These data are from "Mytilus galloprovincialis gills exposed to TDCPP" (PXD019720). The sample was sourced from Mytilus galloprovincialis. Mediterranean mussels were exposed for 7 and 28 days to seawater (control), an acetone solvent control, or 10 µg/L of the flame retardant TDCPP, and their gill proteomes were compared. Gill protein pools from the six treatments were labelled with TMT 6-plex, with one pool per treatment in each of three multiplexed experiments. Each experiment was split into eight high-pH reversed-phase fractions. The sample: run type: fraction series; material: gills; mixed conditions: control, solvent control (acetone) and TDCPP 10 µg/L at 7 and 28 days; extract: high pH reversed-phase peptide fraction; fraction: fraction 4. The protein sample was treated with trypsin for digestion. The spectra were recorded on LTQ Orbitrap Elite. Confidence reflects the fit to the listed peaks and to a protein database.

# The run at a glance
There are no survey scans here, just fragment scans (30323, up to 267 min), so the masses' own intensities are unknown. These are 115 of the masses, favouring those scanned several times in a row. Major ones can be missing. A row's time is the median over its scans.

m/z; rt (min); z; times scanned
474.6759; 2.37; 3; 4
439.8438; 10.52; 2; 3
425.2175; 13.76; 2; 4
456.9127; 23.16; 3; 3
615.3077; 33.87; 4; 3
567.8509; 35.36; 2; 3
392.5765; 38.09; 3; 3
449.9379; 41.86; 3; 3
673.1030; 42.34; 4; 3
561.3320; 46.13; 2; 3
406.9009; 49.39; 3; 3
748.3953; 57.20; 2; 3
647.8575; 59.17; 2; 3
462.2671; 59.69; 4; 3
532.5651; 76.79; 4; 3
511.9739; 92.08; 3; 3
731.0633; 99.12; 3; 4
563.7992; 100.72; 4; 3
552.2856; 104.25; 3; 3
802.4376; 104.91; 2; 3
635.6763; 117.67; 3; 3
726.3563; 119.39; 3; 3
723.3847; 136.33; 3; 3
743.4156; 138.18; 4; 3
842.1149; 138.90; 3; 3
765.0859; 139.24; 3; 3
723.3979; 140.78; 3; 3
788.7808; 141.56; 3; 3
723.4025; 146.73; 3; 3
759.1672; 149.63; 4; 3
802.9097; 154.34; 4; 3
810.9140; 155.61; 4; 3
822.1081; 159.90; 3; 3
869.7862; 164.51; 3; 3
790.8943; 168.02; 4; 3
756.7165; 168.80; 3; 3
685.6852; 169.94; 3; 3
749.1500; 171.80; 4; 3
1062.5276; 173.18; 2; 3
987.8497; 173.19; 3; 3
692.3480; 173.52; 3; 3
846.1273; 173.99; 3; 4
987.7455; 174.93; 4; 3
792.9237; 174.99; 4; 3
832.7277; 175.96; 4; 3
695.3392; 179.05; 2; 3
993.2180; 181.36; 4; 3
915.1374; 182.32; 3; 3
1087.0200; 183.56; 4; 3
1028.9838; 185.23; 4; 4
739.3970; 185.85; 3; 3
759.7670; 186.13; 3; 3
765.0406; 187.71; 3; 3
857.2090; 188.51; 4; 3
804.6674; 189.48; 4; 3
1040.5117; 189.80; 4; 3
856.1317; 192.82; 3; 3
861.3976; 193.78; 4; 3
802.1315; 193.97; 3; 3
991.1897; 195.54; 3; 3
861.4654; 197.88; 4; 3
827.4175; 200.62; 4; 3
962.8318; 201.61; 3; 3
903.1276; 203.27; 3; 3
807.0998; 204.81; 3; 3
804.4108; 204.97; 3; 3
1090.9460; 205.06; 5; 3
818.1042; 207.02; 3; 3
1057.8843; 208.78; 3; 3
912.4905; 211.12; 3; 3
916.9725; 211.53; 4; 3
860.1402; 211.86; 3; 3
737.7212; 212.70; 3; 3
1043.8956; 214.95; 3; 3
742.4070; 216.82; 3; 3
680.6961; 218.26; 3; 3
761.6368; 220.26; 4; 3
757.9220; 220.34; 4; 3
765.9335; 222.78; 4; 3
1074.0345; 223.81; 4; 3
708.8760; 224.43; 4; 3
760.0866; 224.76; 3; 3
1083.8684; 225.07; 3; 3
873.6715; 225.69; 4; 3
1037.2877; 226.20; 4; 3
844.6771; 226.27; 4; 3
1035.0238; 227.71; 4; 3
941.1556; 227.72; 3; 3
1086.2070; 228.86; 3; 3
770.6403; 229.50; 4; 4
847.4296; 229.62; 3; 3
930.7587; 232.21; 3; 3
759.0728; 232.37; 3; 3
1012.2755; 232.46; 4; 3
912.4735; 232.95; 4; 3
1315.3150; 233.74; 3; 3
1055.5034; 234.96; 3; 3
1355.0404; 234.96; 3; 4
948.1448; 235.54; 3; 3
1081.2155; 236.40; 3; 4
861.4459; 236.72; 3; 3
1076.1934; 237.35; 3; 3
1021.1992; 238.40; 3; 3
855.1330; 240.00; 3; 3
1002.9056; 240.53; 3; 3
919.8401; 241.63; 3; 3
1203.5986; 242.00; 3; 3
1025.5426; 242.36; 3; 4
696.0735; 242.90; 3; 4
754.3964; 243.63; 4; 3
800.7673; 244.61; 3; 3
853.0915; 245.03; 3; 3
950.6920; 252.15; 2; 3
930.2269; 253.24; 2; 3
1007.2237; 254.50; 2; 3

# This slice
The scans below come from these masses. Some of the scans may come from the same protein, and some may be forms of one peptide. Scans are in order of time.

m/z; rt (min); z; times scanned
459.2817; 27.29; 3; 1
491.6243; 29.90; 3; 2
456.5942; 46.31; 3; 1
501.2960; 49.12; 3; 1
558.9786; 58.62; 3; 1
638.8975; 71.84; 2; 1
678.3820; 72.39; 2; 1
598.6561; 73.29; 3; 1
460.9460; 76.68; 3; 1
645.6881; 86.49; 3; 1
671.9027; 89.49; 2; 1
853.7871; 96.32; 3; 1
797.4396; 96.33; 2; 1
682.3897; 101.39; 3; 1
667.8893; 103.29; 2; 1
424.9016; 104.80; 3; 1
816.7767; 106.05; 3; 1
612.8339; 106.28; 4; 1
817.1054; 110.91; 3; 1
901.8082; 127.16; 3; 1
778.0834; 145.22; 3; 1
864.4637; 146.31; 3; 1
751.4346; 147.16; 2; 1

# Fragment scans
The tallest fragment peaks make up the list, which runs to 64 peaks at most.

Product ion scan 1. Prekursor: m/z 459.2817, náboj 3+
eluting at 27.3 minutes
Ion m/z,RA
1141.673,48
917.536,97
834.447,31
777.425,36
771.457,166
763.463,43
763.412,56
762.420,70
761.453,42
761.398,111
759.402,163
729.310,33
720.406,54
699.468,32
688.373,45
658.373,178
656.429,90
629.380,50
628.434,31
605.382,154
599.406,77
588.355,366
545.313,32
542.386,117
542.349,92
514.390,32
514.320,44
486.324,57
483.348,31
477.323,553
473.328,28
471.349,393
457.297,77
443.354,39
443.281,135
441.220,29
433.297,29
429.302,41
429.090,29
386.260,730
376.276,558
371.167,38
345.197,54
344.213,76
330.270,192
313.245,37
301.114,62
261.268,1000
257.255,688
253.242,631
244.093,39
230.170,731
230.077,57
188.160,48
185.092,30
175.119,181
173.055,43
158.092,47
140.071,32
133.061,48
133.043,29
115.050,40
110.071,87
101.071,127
What each peak is: 376.276 is y1 | 477.323 is y2 | 605.382 is y3 | 720.406 is y4 | 777.425 is y5 | 834.447 is y6 | 471.349 is b2 | 542.386 is b3 | 599.406 is b4 | 656.429 is b5 | 771.457 is b6 | 588.355 is y3-NH3 | 443.354 is a2 | 514.390 is a3 | 628.434 is a5 | 230.077 is internal-GGD | 301.114 is internal-GDQ | 486.324 is internal-K(tmt)AG | 101.071 is Imm-Q | 230.170 is intact tag
Best hit: IK(tmt)AGGDQTK(tmt), firm, 99%
Protein: Na(+)/H(+) exchange regulatory cofactor NHE-RF1 (MGAL_10B090183, A0A8B6EU84)

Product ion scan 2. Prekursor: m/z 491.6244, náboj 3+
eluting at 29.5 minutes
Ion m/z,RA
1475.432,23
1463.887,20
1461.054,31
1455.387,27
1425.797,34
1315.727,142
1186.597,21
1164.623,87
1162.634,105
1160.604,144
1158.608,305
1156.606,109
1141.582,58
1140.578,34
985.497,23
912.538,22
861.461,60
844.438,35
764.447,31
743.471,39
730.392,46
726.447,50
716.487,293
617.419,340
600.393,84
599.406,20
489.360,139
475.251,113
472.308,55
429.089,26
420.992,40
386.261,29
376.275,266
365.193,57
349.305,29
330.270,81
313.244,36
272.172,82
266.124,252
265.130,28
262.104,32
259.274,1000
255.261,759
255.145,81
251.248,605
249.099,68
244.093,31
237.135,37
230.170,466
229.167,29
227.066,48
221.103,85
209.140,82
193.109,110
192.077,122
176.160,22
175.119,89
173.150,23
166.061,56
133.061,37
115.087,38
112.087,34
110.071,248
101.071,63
What each peak is: 175.119 is y1 | 272.172 is y2 | 743.471 is y4 | 730.392 is b4 | 844.438 is b5 | 255.145 is y2-NH3 | 726.447 is y4-NH3 | 227.066 is b2-H2O | 101.071 is Imm-Q | 112.087 is Imm-R-NH3 | 230.170 is intact tag
Best hit: (ac)-SDQK(tmt)NK(tmt)PR, fair, 75%
Protein: Na(+)/H(+) exchange regulatory cofactor NHE-RF1 (MGAL_10B090183, A0A8B6EU84), if the peptide is right

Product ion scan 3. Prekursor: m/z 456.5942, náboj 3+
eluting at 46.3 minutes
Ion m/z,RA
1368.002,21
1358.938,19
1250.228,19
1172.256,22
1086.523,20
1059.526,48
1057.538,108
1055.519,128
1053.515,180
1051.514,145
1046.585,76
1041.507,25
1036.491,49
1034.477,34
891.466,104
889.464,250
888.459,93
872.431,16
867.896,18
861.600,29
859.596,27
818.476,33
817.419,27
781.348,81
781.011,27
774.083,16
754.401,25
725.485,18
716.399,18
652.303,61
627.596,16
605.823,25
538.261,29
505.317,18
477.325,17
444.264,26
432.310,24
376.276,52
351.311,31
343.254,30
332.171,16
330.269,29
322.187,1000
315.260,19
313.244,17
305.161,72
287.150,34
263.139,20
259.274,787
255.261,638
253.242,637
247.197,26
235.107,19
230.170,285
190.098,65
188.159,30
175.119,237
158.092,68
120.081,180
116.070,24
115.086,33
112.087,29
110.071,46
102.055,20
What each peak is: 175.119 is y1 | 322.187 is y2 | 538.261 is y4 | 652.303 is y5 | 781.348 is y6 | 1046.585 is b5 | 158.092 is y1-NH3 | 305.161 is y2-NH3 | 102.055 is Imm-E | 112.087 is Imm-R-NH3 | 120.081 is Imm-F | 230.170 is intact tag
Best hit: (tmt)-K(tmt)ENTDFR, firm, 98%
Protein: Na(+)/H(+) exchange regulatory cofactor NHE-RF1 (MGAL_10B090183, A0A8B6EU84)

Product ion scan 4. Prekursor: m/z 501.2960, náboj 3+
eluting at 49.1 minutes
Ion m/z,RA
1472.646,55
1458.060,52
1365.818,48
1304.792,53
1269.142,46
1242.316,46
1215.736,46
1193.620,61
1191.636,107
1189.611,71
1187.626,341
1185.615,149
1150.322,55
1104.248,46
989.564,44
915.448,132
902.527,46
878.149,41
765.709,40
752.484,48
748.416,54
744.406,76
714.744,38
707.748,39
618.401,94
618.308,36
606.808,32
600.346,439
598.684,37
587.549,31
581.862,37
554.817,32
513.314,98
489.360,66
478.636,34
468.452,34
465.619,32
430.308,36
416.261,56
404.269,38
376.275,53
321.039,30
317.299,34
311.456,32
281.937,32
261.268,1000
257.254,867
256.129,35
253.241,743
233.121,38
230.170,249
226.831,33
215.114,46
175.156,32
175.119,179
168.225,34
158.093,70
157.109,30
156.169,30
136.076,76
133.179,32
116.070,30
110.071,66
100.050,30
What each peak is: 175.119 is y1 | 416.261 is y4 | 513.314 is y5 | 600.346 is y6 | 915.448 is y9 | 902.527 is b4 | 989.564 is b5 | 157.109 is y1-H2O | 158.093 is y1-NH3 | 215.114 is y2-NH3 | 230.170 is intact tag
Best hit: (tmt)-K(tmt)AEDSPAIGR, firm, 99%
Protein: UBC core domain-containing protein (MGAL_10B037495, A0A8B6EK71)

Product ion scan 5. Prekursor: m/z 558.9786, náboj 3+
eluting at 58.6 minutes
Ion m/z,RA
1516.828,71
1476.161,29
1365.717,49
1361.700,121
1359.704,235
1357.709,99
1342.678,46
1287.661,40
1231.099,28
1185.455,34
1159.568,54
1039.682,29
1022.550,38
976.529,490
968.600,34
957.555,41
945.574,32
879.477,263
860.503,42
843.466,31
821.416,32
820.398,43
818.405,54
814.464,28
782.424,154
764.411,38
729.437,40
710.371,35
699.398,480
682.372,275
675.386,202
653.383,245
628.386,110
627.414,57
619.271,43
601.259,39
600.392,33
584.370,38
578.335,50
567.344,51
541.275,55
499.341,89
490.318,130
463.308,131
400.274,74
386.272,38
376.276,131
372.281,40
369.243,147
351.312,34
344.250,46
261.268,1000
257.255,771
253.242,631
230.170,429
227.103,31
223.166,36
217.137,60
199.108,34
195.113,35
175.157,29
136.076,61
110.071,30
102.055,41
What each peak is: 376.276 is y1 | 490.318 is y2 | 653.383 is y3 | 782.424 is y4 | 879.477 is y5 | 976.529 is y6 | 386.272 is b1 | 584.370 is b3 | 699.398 is b4 | 1022.550 is b7 | 764.411 is y4-H2O | 567.344 is b3-NH3 | 682.372 is b4-NH3 | 601.259 is internal-PPEYN | 102.055 is Imm-E | 136.076 is Imm-Y | 230.170 is intact tag
Best hit: (tmt)-RPTDPPEYNK(tmt), firm, 99%
Protein: NAD(P) transhydrogenase, mitochondrial (MGAL_10B079845, A0A8B6HSX3)

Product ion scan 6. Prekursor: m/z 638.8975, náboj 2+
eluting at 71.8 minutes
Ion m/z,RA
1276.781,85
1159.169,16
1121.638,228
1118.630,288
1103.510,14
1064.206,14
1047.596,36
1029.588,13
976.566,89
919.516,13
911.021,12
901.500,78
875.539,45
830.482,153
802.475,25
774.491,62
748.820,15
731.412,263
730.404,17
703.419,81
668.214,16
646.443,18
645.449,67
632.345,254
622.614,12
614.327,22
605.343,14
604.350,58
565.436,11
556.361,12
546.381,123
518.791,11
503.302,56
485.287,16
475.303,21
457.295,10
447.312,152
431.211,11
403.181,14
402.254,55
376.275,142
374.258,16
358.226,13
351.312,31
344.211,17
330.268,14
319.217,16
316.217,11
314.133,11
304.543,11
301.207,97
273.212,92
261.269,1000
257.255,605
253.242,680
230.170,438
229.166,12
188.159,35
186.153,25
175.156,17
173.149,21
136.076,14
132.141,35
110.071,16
What each peak is: 376.275 is y1 | 447.312 is y2 | 546.381 is y3 | 645.449 is y4 | 774.491 is y5 | 875.539 is y6 | 301.207 is b1 | 402.254 is b2 | 503.302 is b3 | 632.345 is b4 | 731.412 is b5 | 830.482 is b6 | 485.287 is b3-H2O | 273.212 is a1 | 374.258 is a2 | 475.303 is a3 | 604.350 is a4 | 703.419 is a5 | 1276.781 is precursor | 431.211 is internal-TTEV | 230.170 is intact tag
Best hit: (tmt)-ATTEVVAK(tmt), firm, 99%
Protein: Vacuolar protein sorting-associated protein 13A/C (MGAL_10B070249, A0A8B6GML2)

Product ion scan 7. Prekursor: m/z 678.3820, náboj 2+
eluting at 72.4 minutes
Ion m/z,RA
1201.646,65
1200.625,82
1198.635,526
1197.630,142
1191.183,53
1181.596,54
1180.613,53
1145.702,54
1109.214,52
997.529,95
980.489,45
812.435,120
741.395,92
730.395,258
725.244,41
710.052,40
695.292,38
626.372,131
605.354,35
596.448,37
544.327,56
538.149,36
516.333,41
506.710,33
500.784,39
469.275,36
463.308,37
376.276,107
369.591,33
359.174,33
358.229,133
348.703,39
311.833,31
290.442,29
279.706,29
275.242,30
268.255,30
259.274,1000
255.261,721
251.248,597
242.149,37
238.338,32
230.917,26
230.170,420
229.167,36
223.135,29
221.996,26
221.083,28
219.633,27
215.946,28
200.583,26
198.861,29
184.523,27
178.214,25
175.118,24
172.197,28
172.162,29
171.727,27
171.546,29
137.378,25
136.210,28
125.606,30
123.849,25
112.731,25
What each peak is: 376.276 is y1 | 463.308 is y2 | 626.372 is y3 | 741.395 is y4 | 812.435 is y5 | 358.229 is b1 | 544.327 is b3 | 730.395 is b5 | 980.489 is b7 | 516.333 is a3 | 230.170 is intact tag
Best hit: (tmt)-QSVADYSK(tmt), good, 85%
Protein: OTU domain-containing protein (MGAL_10B059313, A0A8B6EVV0)

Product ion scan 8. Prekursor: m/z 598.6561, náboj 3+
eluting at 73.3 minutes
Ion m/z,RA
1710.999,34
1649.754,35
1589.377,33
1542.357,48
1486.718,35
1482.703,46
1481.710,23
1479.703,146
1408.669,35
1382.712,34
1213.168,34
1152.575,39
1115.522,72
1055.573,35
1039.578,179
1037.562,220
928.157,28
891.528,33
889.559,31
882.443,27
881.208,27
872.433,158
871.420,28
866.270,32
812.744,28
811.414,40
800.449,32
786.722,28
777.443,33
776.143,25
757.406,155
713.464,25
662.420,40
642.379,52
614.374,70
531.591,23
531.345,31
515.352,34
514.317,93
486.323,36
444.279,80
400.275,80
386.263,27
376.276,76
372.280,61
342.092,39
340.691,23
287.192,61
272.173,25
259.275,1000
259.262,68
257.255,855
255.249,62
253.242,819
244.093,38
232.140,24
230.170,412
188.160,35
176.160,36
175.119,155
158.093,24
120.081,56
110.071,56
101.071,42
What each peak is: 175.119 is y1 | 1037.562 is y6 | 287.192 is b1 | 400.275 is b2 | 514.317 is b3 | 642.379 is b4 | 757.406 is b5 | 872.433 is b6 | 1115.522 is b8 | 158.093 is y1-NH3 | 515.352 is y2-NH3 | 662.420 is y3-NH3 | 777.443 is y4-NH3 | 372.280 is a2 | 486.323 is a3 | 101.071 is Imm-Q | 120.081 is Imm-F | 230.170 is intact tag
Best hit: (tmt)-GLNQDDQDFK(tmt)R, firm, 99%
Protein: EF-hand domain-containing protein (MGAL_10B064840, A0A8B6CC76)

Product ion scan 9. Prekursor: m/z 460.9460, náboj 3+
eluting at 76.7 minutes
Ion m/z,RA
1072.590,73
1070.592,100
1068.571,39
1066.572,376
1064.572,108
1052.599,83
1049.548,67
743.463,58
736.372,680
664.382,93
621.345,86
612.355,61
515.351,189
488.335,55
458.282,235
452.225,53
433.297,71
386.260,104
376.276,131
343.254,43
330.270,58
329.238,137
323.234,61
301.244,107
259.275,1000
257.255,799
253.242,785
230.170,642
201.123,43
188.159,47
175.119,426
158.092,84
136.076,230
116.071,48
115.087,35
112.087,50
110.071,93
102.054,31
What each peak is: 175.119 is y1 | 323.234 is y3^2+ | 1052.599 is y6 | 329.238 is b1 | 458.282 is b2 | 621.345 is b3 | 736.372 is b4 | 158.092 is y1-NH3 | 515.351 is y2-NH3 | 743.463 is y4-NH3 | 301.244 is a1 | 102.054 is Imm-E | 112.087 is Imm-R-NH3 | 136.076 is Imm-Y | 230.170 is intact tag
Best hit: (tmt)-VEYDIK(tmt)R, good, 95%
Protein: Calcium uniporter protein (MGAL_10B070744, A0A8B6EVC3)

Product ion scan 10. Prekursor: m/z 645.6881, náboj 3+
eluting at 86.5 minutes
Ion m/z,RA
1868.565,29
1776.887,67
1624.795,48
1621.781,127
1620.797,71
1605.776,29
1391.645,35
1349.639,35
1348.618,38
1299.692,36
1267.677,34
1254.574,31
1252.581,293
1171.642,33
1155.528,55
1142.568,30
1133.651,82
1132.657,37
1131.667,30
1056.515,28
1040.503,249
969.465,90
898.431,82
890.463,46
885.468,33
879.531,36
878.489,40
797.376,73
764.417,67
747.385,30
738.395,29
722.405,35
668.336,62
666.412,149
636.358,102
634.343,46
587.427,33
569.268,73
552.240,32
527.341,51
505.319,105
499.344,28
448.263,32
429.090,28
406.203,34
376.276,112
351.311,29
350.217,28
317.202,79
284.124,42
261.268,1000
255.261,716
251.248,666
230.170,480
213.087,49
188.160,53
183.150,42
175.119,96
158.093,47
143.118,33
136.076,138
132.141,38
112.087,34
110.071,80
What each peak is: 376.276 is y1 | 505.319 is y2 | 636.358 is y3 | 764.417 is y4 | 1056.515 is y6 | 1348.618 is y8 | 587.427 is b1 | 879.531 is b3 | 1171.642 is b5 | 1299.692 is b6 | 747.385 is y4-NH3 | 136.076 is Imm-Y | 230.170 is intact tag
Best hit: (tmt)-K(tmt)YEYEQMEK(tmt), good, 90%
Protein: Cilia- and flagella-associated protein 53 (MGAL_10B045798, A0A8B6BL13)

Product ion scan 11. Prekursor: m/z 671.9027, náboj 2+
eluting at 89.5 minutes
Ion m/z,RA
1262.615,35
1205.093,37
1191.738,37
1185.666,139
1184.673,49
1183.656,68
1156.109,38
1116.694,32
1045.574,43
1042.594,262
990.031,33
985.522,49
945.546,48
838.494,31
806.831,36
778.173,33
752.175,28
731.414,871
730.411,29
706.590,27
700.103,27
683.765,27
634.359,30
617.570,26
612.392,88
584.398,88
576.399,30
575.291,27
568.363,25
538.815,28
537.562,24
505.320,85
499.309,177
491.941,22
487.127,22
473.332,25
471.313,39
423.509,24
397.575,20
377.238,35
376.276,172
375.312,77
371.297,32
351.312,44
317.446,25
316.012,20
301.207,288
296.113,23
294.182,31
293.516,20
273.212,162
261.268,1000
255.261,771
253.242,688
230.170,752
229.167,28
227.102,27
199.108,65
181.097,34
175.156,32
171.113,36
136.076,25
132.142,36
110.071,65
What each peak is: 376.276 is y1 | 505.320 is y2 | 634.359 is y3 | 731.414 is y4 | 945.546 is y6 | 1042.594 is y7 | 301.207 is b1 | 499.309 is b3 | 612.392 is b4 | 838.494 is b6 | 273.212 is a1 | 471.313 is a3 | 584.398 is a4 | 230.170 is intact tag
Best hit: (tmt)-APTIPEEK(tmt), firm, 99%
Protein: Dolichyl-diphosphooligosaccharide--protein glycosyltransferase subunit 2 (MGAL_10B046486, A0A8B6DX16)

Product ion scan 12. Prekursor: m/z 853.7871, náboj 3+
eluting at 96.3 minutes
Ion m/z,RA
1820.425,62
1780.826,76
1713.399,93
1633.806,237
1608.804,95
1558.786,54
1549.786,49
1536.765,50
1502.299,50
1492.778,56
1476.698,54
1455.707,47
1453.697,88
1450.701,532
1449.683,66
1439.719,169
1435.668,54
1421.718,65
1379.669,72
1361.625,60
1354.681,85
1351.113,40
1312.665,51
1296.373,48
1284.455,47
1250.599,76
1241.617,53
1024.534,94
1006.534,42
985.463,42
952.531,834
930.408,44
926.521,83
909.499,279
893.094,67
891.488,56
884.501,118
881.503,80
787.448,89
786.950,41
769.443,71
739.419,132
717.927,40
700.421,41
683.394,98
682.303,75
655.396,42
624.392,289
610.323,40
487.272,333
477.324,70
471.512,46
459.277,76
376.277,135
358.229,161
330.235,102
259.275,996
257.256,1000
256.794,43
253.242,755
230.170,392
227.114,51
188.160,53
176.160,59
What each peak is: 376.277 is y1 | 477.324 is y2 | 624.392 is y3 | 739.419 is y4 | 952.531 is y7 | 1241.617 is y10 | 1439.719 is y12 | 1536.765 is y13 | 358.229 is b1 | 487.272 is b2 | 683.394 is b4 | 926.521 is b6 | 1492.778 is b12 | 1421.718 is y12-H2O | 909.499 is b6-NH3 | 330.235 is a1 | 459.277 is a2 | 655.396 is a4 | 230.170 is intact tag
Best hit: (tmt)-QEPVSRPPPTSSN(deam)GGVDFTK(tmt), firm, 98%
Protein: Na(+)/H(+) exchange regulatory cofactor NHE-RF1 (MGAL_10B090183, A0A8B6EU84)

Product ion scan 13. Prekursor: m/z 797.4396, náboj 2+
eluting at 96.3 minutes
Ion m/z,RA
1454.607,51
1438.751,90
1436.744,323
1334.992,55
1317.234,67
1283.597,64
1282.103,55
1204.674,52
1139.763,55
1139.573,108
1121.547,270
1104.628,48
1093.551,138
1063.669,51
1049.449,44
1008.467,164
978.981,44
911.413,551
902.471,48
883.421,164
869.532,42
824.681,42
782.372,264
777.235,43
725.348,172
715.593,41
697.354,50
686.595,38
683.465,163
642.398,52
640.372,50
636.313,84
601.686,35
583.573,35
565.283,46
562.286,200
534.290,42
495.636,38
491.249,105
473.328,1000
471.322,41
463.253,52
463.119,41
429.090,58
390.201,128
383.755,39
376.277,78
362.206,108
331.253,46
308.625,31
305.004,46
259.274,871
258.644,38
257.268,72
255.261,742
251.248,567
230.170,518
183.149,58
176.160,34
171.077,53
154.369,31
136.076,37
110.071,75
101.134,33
What each peak is: 376.277 is y1 | 473.328 is y2 | 683.465 is y4 | 869.532 is y6 | 1204.674 is y9 | 390.201 is b1 | 491.249 is b2 | 562.286 is b3 | 725.348 is b4 | 782.372 is b5 | 911.413 is b6 | 1008.467 is b7 | 1121.547 is b8 | 362.206 is a1 | 463.253 is a2 | 534.290 is a3 | 697.354 is a4 | 883.421 is a6 | 1093.551 is a8 | 136.076 is Imm-Y | 230.170 is intact tag
Best hit: (tmt)-C(cam)TAYGEPIPK(tmt), firm, 99%
Protein: Neural cell adhesion molecule (MGAL_10B029499, A0A8B6EE91)

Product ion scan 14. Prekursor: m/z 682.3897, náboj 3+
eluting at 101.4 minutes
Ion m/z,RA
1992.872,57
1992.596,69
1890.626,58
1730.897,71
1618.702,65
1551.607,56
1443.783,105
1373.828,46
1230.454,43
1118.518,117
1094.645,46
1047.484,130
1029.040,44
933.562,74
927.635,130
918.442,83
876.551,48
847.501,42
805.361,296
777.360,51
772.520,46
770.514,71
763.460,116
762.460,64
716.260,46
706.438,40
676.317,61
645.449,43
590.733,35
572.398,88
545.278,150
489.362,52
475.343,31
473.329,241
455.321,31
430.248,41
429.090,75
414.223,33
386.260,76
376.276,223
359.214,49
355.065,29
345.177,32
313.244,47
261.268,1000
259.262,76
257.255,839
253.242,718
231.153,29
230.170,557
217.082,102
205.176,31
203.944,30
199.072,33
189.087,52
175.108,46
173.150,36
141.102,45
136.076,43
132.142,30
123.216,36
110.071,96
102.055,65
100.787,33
What each peak is: 376.276 is y1 | 473.329 is y2 | 927.635 is y4 | 430.248 is b2 | 545.278 is b3 | 676.317 is b4 | 805.361 is b5 | 918.442 is b6 | 1047.484 is b7 | 1118.518 is b8 | 777.360 is a5 | 102.055 is Imm-E | 230.170 is intact tag
Best hit: (tmt)-AEDMEIEAPK(tmt)PK(tmt), firm, 99%
Protein: UBC core domain-containing protein (MGAL_10B037495, A0A8B6EK71)

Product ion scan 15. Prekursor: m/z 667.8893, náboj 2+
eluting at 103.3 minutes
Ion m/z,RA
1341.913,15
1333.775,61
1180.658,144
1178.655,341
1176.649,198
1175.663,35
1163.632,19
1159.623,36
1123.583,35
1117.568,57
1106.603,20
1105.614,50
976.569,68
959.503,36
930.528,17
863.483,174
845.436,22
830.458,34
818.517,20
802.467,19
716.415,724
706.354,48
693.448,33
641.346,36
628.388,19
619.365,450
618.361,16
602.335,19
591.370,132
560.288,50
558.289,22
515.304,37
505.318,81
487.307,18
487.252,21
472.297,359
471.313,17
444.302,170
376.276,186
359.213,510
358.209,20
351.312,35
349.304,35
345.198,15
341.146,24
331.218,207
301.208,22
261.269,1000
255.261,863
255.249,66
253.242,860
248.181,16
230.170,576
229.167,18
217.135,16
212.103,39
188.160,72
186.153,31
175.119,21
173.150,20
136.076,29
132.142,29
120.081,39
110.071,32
What each peak is: 376.276 is y1 | 505.318 is y2 | 863.483 is y5 | 976.569 is y6 | 359.213 is b1 | 472.297 is b2 | 619.365 is b3 | 716.415 is b4 | 830.458 is b5 | 959.503 is b6 | 487.307 is y2-H2O | 602.335 is y3-NH3 | 331.218 is a1 | 444.302 is a2 | 591.370 is a3 | 802.467 is a5 | 341.146 is internal-PNE | 358.209 is internal-IFP | 120.081 is Imm-F | 230.170 is intact tag
Best hit: (tmt)-EIFPNEK(tmt), good, 95%
Protein: NAD(P) transhydrogenase, mitochondrial (MGAL_10B079845, A0A8B6HSX3)

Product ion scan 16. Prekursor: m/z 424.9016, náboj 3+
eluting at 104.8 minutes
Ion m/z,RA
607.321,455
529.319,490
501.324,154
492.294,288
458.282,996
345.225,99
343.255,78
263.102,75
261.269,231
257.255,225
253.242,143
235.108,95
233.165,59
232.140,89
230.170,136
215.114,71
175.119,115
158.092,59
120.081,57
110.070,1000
What each peak is: 175.119 is y1 | 232.140 is y2 | 345.225 is y3 | 492.294 is y4 | 607.321 is y5 | 343.255 is b1 | 458.282 is b2 | 529.319 is b3 | 158.092 is y1-NH3 | 215.114 is y2-NH3 | 501.324 is a3 | 235.108 is internal-DF-CO | 263.102 is internal-DF | 110.070 is Imm-H | 120.081 is Imm-F | 230.170 is intact tag
Best hit: (tmt)-LDAHDFIGR, firm, 99%
Protein: C2 domain-containing protein (MGAL_10B032472, A0A8B6EX76)

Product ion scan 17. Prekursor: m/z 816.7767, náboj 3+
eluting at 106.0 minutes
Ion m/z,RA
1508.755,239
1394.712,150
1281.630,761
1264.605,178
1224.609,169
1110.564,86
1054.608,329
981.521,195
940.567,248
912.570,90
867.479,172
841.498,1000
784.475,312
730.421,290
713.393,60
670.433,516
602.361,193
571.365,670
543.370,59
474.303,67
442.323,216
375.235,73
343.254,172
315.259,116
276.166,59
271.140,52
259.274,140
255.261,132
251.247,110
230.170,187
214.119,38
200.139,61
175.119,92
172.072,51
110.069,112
What each peak is: 175.119 is y1 | 276.166 is y2 | 375.235 is y3 | 474.303 is y4 | 602.361 is y5 | 730.421 is y6 | 867.479 is y7 | 981.521 is y8 | 1110.564 is y9 | 1224.609 is y10 | 1281.630 is y11 | 1394.712 is y12 | 1508.755 is y13 | 343.254 is b1 | 442.323 is b2 | 571.365 is b3 | 670.433 is b4 | 784.475 is b5 | 841.498 is b6 | 940.567 is b7 | 1054.608 is b8 | 713.393 is y6-NH3 | 1264.605 is y11-NH3 | 315.259 is a1 | 543.370 is a3 | 912.570 is a7 | 172.072 is internal-NG | 214.119 is internal-VN | 271.140 is internal-VNG | 110.069 is Imm-H | 230.170 is intact tag
Best hit: (tmt)-IVEVNGVNIGNENHQQVVTR, firm, 99%
Protein: Na(+)/H(+) exchange regulatory cofactor NHE-RF1 (MGAL_10B090183, A0A8B6EU84)

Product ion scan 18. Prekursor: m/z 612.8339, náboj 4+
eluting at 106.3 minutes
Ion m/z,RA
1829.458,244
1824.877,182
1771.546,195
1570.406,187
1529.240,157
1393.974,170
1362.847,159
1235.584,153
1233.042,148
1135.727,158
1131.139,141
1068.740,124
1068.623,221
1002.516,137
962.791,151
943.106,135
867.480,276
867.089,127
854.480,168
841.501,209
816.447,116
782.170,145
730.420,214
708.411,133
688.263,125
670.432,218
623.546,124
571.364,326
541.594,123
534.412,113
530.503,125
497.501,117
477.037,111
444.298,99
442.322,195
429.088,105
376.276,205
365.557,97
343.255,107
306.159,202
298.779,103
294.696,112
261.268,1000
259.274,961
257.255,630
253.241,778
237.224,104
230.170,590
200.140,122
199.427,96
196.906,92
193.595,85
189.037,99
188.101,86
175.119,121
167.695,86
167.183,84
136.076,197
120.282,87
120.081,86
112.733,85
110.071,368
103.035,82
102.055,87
Same neutral mass as scan 17, in a different charge state and at about the same time. Recurring here: that scan's b1, b2, b3, b4, b6, y1, y6 and y7.
What each peak is: 175.119 is y1 | 730.420 is y6 | 867.480 is y7 | 343.255 is b1 | 442.322 is b2 | 571.364 is b3 | 670.432 is b4 | 841.501 is b6 | 102.055 is Imm-E | 110.071 is Imm-H | 230.170 is intact tag
Best hit: (tmt)-IVEVNGVNIGNENHQQVVTR, good, 90%
Protein: Na(+)/H(+) exchange regulatory cofactor NHE-RF1 (MGAL_10B090183, A0A8B6EU84)

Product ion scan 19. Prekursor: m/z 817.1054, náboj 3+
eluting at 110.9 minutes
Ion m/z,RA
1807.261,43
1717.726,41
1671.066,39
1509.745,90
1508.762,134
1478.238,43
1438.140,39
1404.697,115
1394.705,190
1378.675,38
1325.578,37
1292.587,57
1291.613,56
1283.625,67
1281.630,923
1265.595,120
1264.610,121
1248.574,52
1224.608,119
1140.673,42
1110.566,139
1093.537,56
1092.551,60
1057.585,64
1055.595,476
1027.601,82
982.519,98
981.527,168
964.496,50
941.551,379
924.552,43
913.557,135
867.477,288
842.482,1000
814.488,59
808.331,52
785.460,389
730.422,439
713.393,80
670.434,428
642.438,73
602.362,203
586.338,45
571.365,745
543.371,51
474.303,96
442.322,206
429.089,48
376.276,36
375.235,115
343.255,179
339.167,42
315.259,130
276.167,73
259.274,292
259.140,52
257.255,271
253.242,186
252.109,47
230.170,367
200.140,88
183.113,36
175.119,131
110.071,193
Relative to scan 17, the neutral mass is about 0.99 Da heavier. Recurring here: scan 17's y6, y7, y8, y9, y10, y11, y12 and y13. Shifted by that mass: scan 17's b5 to 785.460, b6 to 842.482, b7 to 941.551, b8 to 1055.595.
What each peak is: 175.119 is y1 | 276.167 is y2 | 375.235 is y3 | 474.303 is y4 | 602.362 is y5 | 730.422 is y6 | 867.477 is y7 | 981.527 is y8 | 1110.566 is y9 | 1224.608 is y10 | 1281.630 is y11 | 1394.705 is y12 | 1508.762 is y13 | 343.255 is b1 | 442.322 is b2 | 571.365 is b3 | 670.434 is b4 | 785.460 is b5 | 842.482 is b6 | 941.551 is b7 | 1055.595 is b8 | 259.140 is y2-NH3 | 713.393 is y6-NH3 | 964.496 is y8-NH3 | 1092.551 is y9-H2O | 1093.537 is y9-NH3 | 1264.610 is y11-NH3 | 315.259 is a1 | 543.371 is a3 | 642.438 is a4 | 814.488 is a6 | 913.557 is a7 | 1027.601 is a8 | 252.109 is internal-NH | 110.071 is Imm-H | 230.170 is intact tag
Best hit: (tmt)-IVEVN(deam)GVNIGNENHQQVVTR, firm, 99%
Protein: Na(+)/H(+) exchange regulatory cofactor NHE-RF1 (MGAL_10B090183, A0A8B6EU84)

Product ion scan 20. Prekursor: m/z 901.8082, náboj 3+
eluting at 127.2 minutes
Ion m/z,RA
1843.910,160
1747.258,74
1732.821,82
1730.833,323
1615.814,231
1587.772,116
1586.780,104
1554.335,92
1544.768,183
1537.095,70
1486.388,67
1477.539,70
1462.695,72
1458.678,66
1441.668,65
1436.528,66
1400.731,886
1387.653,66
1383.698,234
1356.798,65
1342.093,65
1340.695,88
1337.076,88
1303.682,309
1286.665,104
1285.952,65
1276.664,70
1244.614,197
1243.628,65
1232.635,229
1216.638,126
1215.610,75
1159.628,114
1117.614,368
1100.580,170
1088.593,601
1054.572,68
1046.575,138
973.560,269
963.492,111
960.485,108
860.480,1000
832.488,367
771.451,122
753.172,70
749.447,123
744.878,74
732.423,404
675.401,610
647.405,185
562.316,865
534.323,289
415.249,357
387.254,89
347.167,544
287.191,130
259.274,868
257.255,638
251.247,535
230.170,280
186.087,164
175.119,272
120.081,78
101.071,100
What each peak is: 175.119 is y1 | 347.167 is y3 | 1046.575 is y8 | 1117.614 is y9 | 1232.635 is y10 | 1544.768 is y14 | 1615.814 is y15 | 1730.833 is y16 | 1843.910 is y17 | 287.191 is b1 | 415.249 is b2 | 562.316 is b3 | 675.401 is b4 | 732.423 is b5 | 860.480 is b6 | 973.560 is b7 | 1088.593 is b8 | 1159.628 is b9 | 1216.638 is b10 | 1303.682 is b11 | 1400.731 is b12 | 1586.780 is b14 | 1100.580 is y9-NH3 | 1215.610 is y10-NH3 | 1286.665 is b11-NH3 | 1383.698 is b12-NH3 | 387.254 is a2 | 534.323 is a3 | 647.405 is a4 | 832.488 is a6 | 186.087 is internal-GQ | 101.071 is Imm-Q | 120.081 is Imm-F | 230.170 is intact tag | 1587.772 is b14 iso1
Best hit: (tmt)-GQFIGQIDAGSPADAGGLK(tmt)DGDR, firm, 99%
Protein: Na(+)/H(+) exchange regulatory cofactor NHE-RF1 (MGAL_10B090183, A0A8B6EU84)

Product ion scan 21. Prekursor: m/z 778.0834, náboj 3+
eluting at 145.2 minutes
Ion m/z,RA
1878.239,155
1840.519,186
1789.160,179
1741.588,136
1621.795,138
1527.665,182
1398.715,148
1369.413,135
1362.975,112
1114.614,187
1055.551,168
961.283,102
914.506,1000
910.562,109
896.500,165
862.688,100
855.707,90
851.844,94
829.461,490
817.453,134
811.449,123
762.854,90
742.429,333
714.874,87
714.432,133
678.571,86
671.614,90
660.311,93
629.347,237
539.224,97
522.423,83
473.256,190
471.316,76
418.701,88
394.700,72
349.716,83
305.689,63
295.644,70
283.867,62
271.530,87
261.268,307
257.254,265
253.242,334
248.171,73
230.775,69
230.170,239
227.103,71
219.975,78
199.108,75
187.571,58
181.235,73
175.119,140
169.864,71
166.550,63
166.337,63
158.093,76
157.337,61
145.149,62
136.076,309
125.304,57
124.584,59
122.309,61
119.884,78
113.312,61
What each peak is: 175.119 is y1 | 817.453 is y7 | 914.506 is y8 | 1114.614 is y10 | 473.256 is b2 | 629.347 is b4 | 742.429 is b5 | 829.461 is b6 | 1055.551 is b8 | 158.093 is y1-NH3 | 896.500 is y8-H2O | 811.449 is b6-H2O | 714.432 is a5 | 136.076 is Imm-Y | 230.170 is intact tag
Best hit: (tmt)-NEVGLSPEYSLPTQTLQAR, firm, 99%
Protein: Neural cell adhesion molecule (MGAL_10B029499, A0A8B6EE91)

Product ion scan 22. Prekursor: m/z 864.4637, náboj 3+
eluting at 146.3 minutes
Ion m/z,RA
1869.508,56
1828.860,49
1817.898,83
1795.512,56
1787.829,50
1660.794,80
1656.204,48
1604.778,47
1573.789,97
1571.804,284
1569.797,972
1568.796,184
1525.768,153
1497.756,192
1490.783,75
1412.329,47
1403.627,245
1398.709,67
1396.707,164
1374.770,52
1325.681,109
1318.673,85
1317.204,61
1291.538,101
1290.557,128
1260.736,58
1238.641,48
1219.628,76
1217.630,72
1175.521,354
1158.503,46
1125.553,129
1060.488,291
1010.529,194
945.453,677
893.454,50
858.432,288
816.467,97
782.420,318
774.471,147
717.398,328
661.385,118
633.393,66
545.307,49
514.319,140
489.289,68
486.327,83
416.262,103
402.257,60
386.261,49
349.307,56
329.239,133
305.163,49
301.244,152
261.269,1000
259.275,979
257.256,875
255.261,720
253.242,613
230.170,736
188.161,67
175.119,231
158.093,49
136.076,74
What each peak is: 175.119 is y1 | 416.262 is y4 | 545.307 is y5 | 858.432 is y8 | 945.453 is y9 | 1060.488 is y10 | 1175.521 is y11 | 1290.557 is y12 | 1403.627 is y13 | 1817.898 is y15 | 329.239 is b1 | 386.261 is b2 | 514.319 is b3 | 661.385 is b4 | 774.471 is b5 | 158.093 is y1-NH3 | 1158.503 is y11-NH3 | 301.244 is a1 | 486.327 is a3 | 633.393 is a4 | 230.170 is intact tag
Best hit: (tmt)-VGQFIGK(tmt)IDDDSPSEEAGLR, firm, 99%
Protein: Na(+)/H(+) exchange regulatory cofactor NHE-RF1 (MGAL_10B090183, A0A8B6EU84)

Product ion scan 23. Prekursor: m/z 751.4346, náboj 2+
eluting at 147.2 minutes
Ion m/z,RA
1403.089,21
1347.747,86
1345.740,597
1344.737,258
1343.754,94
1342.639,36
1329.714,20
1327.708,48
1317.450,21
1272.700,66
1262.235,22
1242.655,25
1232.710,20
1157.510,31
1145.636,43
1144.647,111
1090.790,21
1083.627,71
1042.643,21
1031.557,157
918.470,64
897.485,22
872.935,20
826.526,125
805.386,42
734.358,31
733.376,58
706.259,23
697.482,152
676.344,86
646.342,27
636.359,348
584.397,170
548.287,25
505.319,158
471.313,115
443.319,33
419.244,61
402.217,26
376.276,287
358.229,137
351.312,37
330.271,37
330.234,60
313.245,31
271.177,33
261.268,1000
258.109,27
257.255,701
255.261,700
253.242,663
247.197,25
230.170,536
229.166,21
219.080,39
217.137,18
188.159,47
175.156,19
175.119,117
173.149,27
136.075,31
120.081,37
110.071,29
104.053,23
What each peak is: 175.119 is y1 | 419.244 is y3 | 548.287 is y4 | 676.344 is y5 | 805.386 is y6 | 918.470 is y7 | 1031.557 is y8 | 1144.647 is y9 | 358.229 is b1 | 471.313 is b2 | 584.397 is b3 | 697.482 is b4 | 826.526 is b5 | 1083.627 is b7 | 271.177 is y2-NH3 | 402.217 is y3-NH3 | 330.234 is a1 | 443.319 is a2 | 104.053 is Imm-M | 230.170 is intact tag
Best hit: (tmt)-QLLLEQEMLR, firm, 99%
Protein: Cilia- and flagella-associated protein 53 (MGAL_10B045798, A0A8B6BL13)

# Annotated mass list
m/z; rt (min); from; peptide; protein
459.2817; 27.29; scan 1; IK(tmt)AGGDQTK(tmt); Na(+)/H(+) exchange regulatory cofactor NHE-RF1 (A0A8B6EU84)
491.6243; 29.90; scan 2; (ac)-SDQK(tmt)NK(tmt)PR (uncertain); Na(+)/H(+) exchange regulatory cofactor NHE-RF1 (A0A8B6EU84), if the peptide is right
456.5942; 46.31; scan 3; (tmt)-K(tmt)ENTDFR; Na(+)/H(+) exchange regulatory cofactor NHE-RF1 (A0A8B6EU84)
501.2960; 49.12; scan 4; (tmt)-K(tmt)AEDSPAIGR; UBC core domain-containing protein (A0A8B6EK71)
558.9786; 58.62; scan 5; (tmt)-RPTDPPEYNK(tmt); NAD(P) transhydrogenase, mitochondrial (A0A8B6HSX3)
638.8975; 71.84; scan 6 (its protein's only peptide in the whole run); (tmt)-ATTEVVAK(tmt); Vacuolar protein sorting-associated protein 13A/C (A0A8B6GML2) (rests on one peptide)
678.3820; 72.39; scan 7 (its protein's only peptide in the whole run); (tmt)-QSVADYSK(tmt); OTU domain-containing protein (A0A8B6EVV0) (rests on one peptide)
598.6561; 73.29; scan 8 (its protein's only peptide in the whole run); (tmt)-GLNQDDQDFK(tmt)R; EF-hand domain-containing protein (A0A8B6CC76) (rests on one peptide)
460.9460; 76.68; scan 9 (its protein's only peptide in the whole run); (tmt)-VEYDIK(tmt)R; Calcium uniporter protein (A0A8B6EVC3) (rests on one peptide)
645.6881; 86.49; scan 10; (tmt)-K(tmt)YEYEQMEK(tmt); Cilia- and flagella-associated protein 53 (A0A8B6BL13)
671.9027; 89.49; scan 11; (tmt)-APTIPEEK(tmt); Dolichyl-diphosphooligosaccharide--protein glycosyltransferase subunit 2 (A0A8B6DX16)
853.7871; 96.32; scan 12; (tmt)-QEPVSRPPPTSSN(deam)GGVDFTK(tmt); Na(+)/H(+) exchange regulatory cofactor NHE-RF1 (A0A8B6EU84)
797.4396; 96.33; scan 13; (tmt)-C(cam)TAYGEPIPK(tmt); Neural cell adhesion molecule (A0A8B6EE91)
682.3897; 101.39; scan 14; (tmt)-AEDMEIEAPK(tmt)PK(tmt); UBC core domain-containing protein (A0A8B6EK71)
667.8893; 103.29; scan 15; (tmt)-EIFPNEK(tmt); NAD(P) transhydrogenase, mitochondrial (A0A8B6HSX3)
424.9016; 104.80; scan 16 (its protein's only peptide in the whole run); (tmt)-LDAHDFIGR; C2 domain-containing protein (A0A8B6EX76) (rests on one peptide)
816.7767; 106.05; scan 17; (tmt)-IVEVNGVNIGNENHQQVVTR; Na(+)/H(+) exchange regulatory cofactor NHE-RF1 (A0A8B6EU84)
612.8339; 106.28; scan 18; (tmt)-IVEVNGVNIGNENHQQVVTR; Na(+)/H(+) exchange regulatory cofactor NHE-RF1 (A0A8B6EU84)
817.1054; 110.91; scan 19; (tmt)-IVEVN(deam)GVNIGNENHQQVVTR; Na(+)/H(+) exchange regulatory cofactor NHE-RF1 (A0A8B6EU84)
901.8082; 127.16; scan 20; (tmt)-GQFIGQIDAGSPADAGGLK(tmt)DGDR; Na(+)/H(+) exchange regulatory cofactor NHE-RF1 (A0A8B6EU84)
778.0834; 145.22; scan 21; (tmt)-NEVGLSPEYSLPTQTLQAR; Neural cell adhesion molecule (A0A8B6EE91)
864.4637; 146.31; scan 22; (tmt)-VGQFIGK(tmt)IDDDSPSEEAGLR; Na(+)/H(+) exchange regulatory cofactor NHE-RF1 (A0A8B6EU84)
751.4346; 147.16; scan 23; (tmt)-QLLLEQEMLR; Cilia- and flagella-associated protein 53 (A0A8B6BL13)

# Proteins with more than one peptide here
- Scans 1, 3, 12, 17, 18, 19, 20 and 22: 6 peptides of Na(+)/H(+) exchange regulatory cofactor NHE-RF1 (MGAL_10B090183, A0A8B6EU84). These scans cover residues 59-78, 220-239, 360-382, 403-411, 477-496 and 516-522 of its 531 residues. Scan 2 may belong here too.
- Scans 4 and 14: 2 peptides of UBC core domain-containing protein (MGAL_10B037495, A0A8B6EK71). These scans cover residues 612-623 and 688-697 of its 703 residues.
- Scans 5 and 15: 2 peptides of NAD(P) transhydrogenase, mitochondrial (MGAL_10B079845, A0A8B6HSX3). These scans cover residues 59-65 and 566-575 of its 1068 residues.
- Scans 10 and 23: 2 peptides of Cilia- and flagella-associated protein 53 (MGAL_10B045798, A0A8B6BL13). These scans cover residues 401-410 and 575-583 of its 657 residues.
- Scans 13 and 21: 2 peptides of Neural cell adhesion molecule (MGAL_10B029499, A0A8B6EE91). These scans cover residues 325-334 and 588-606 of its 1140 residues.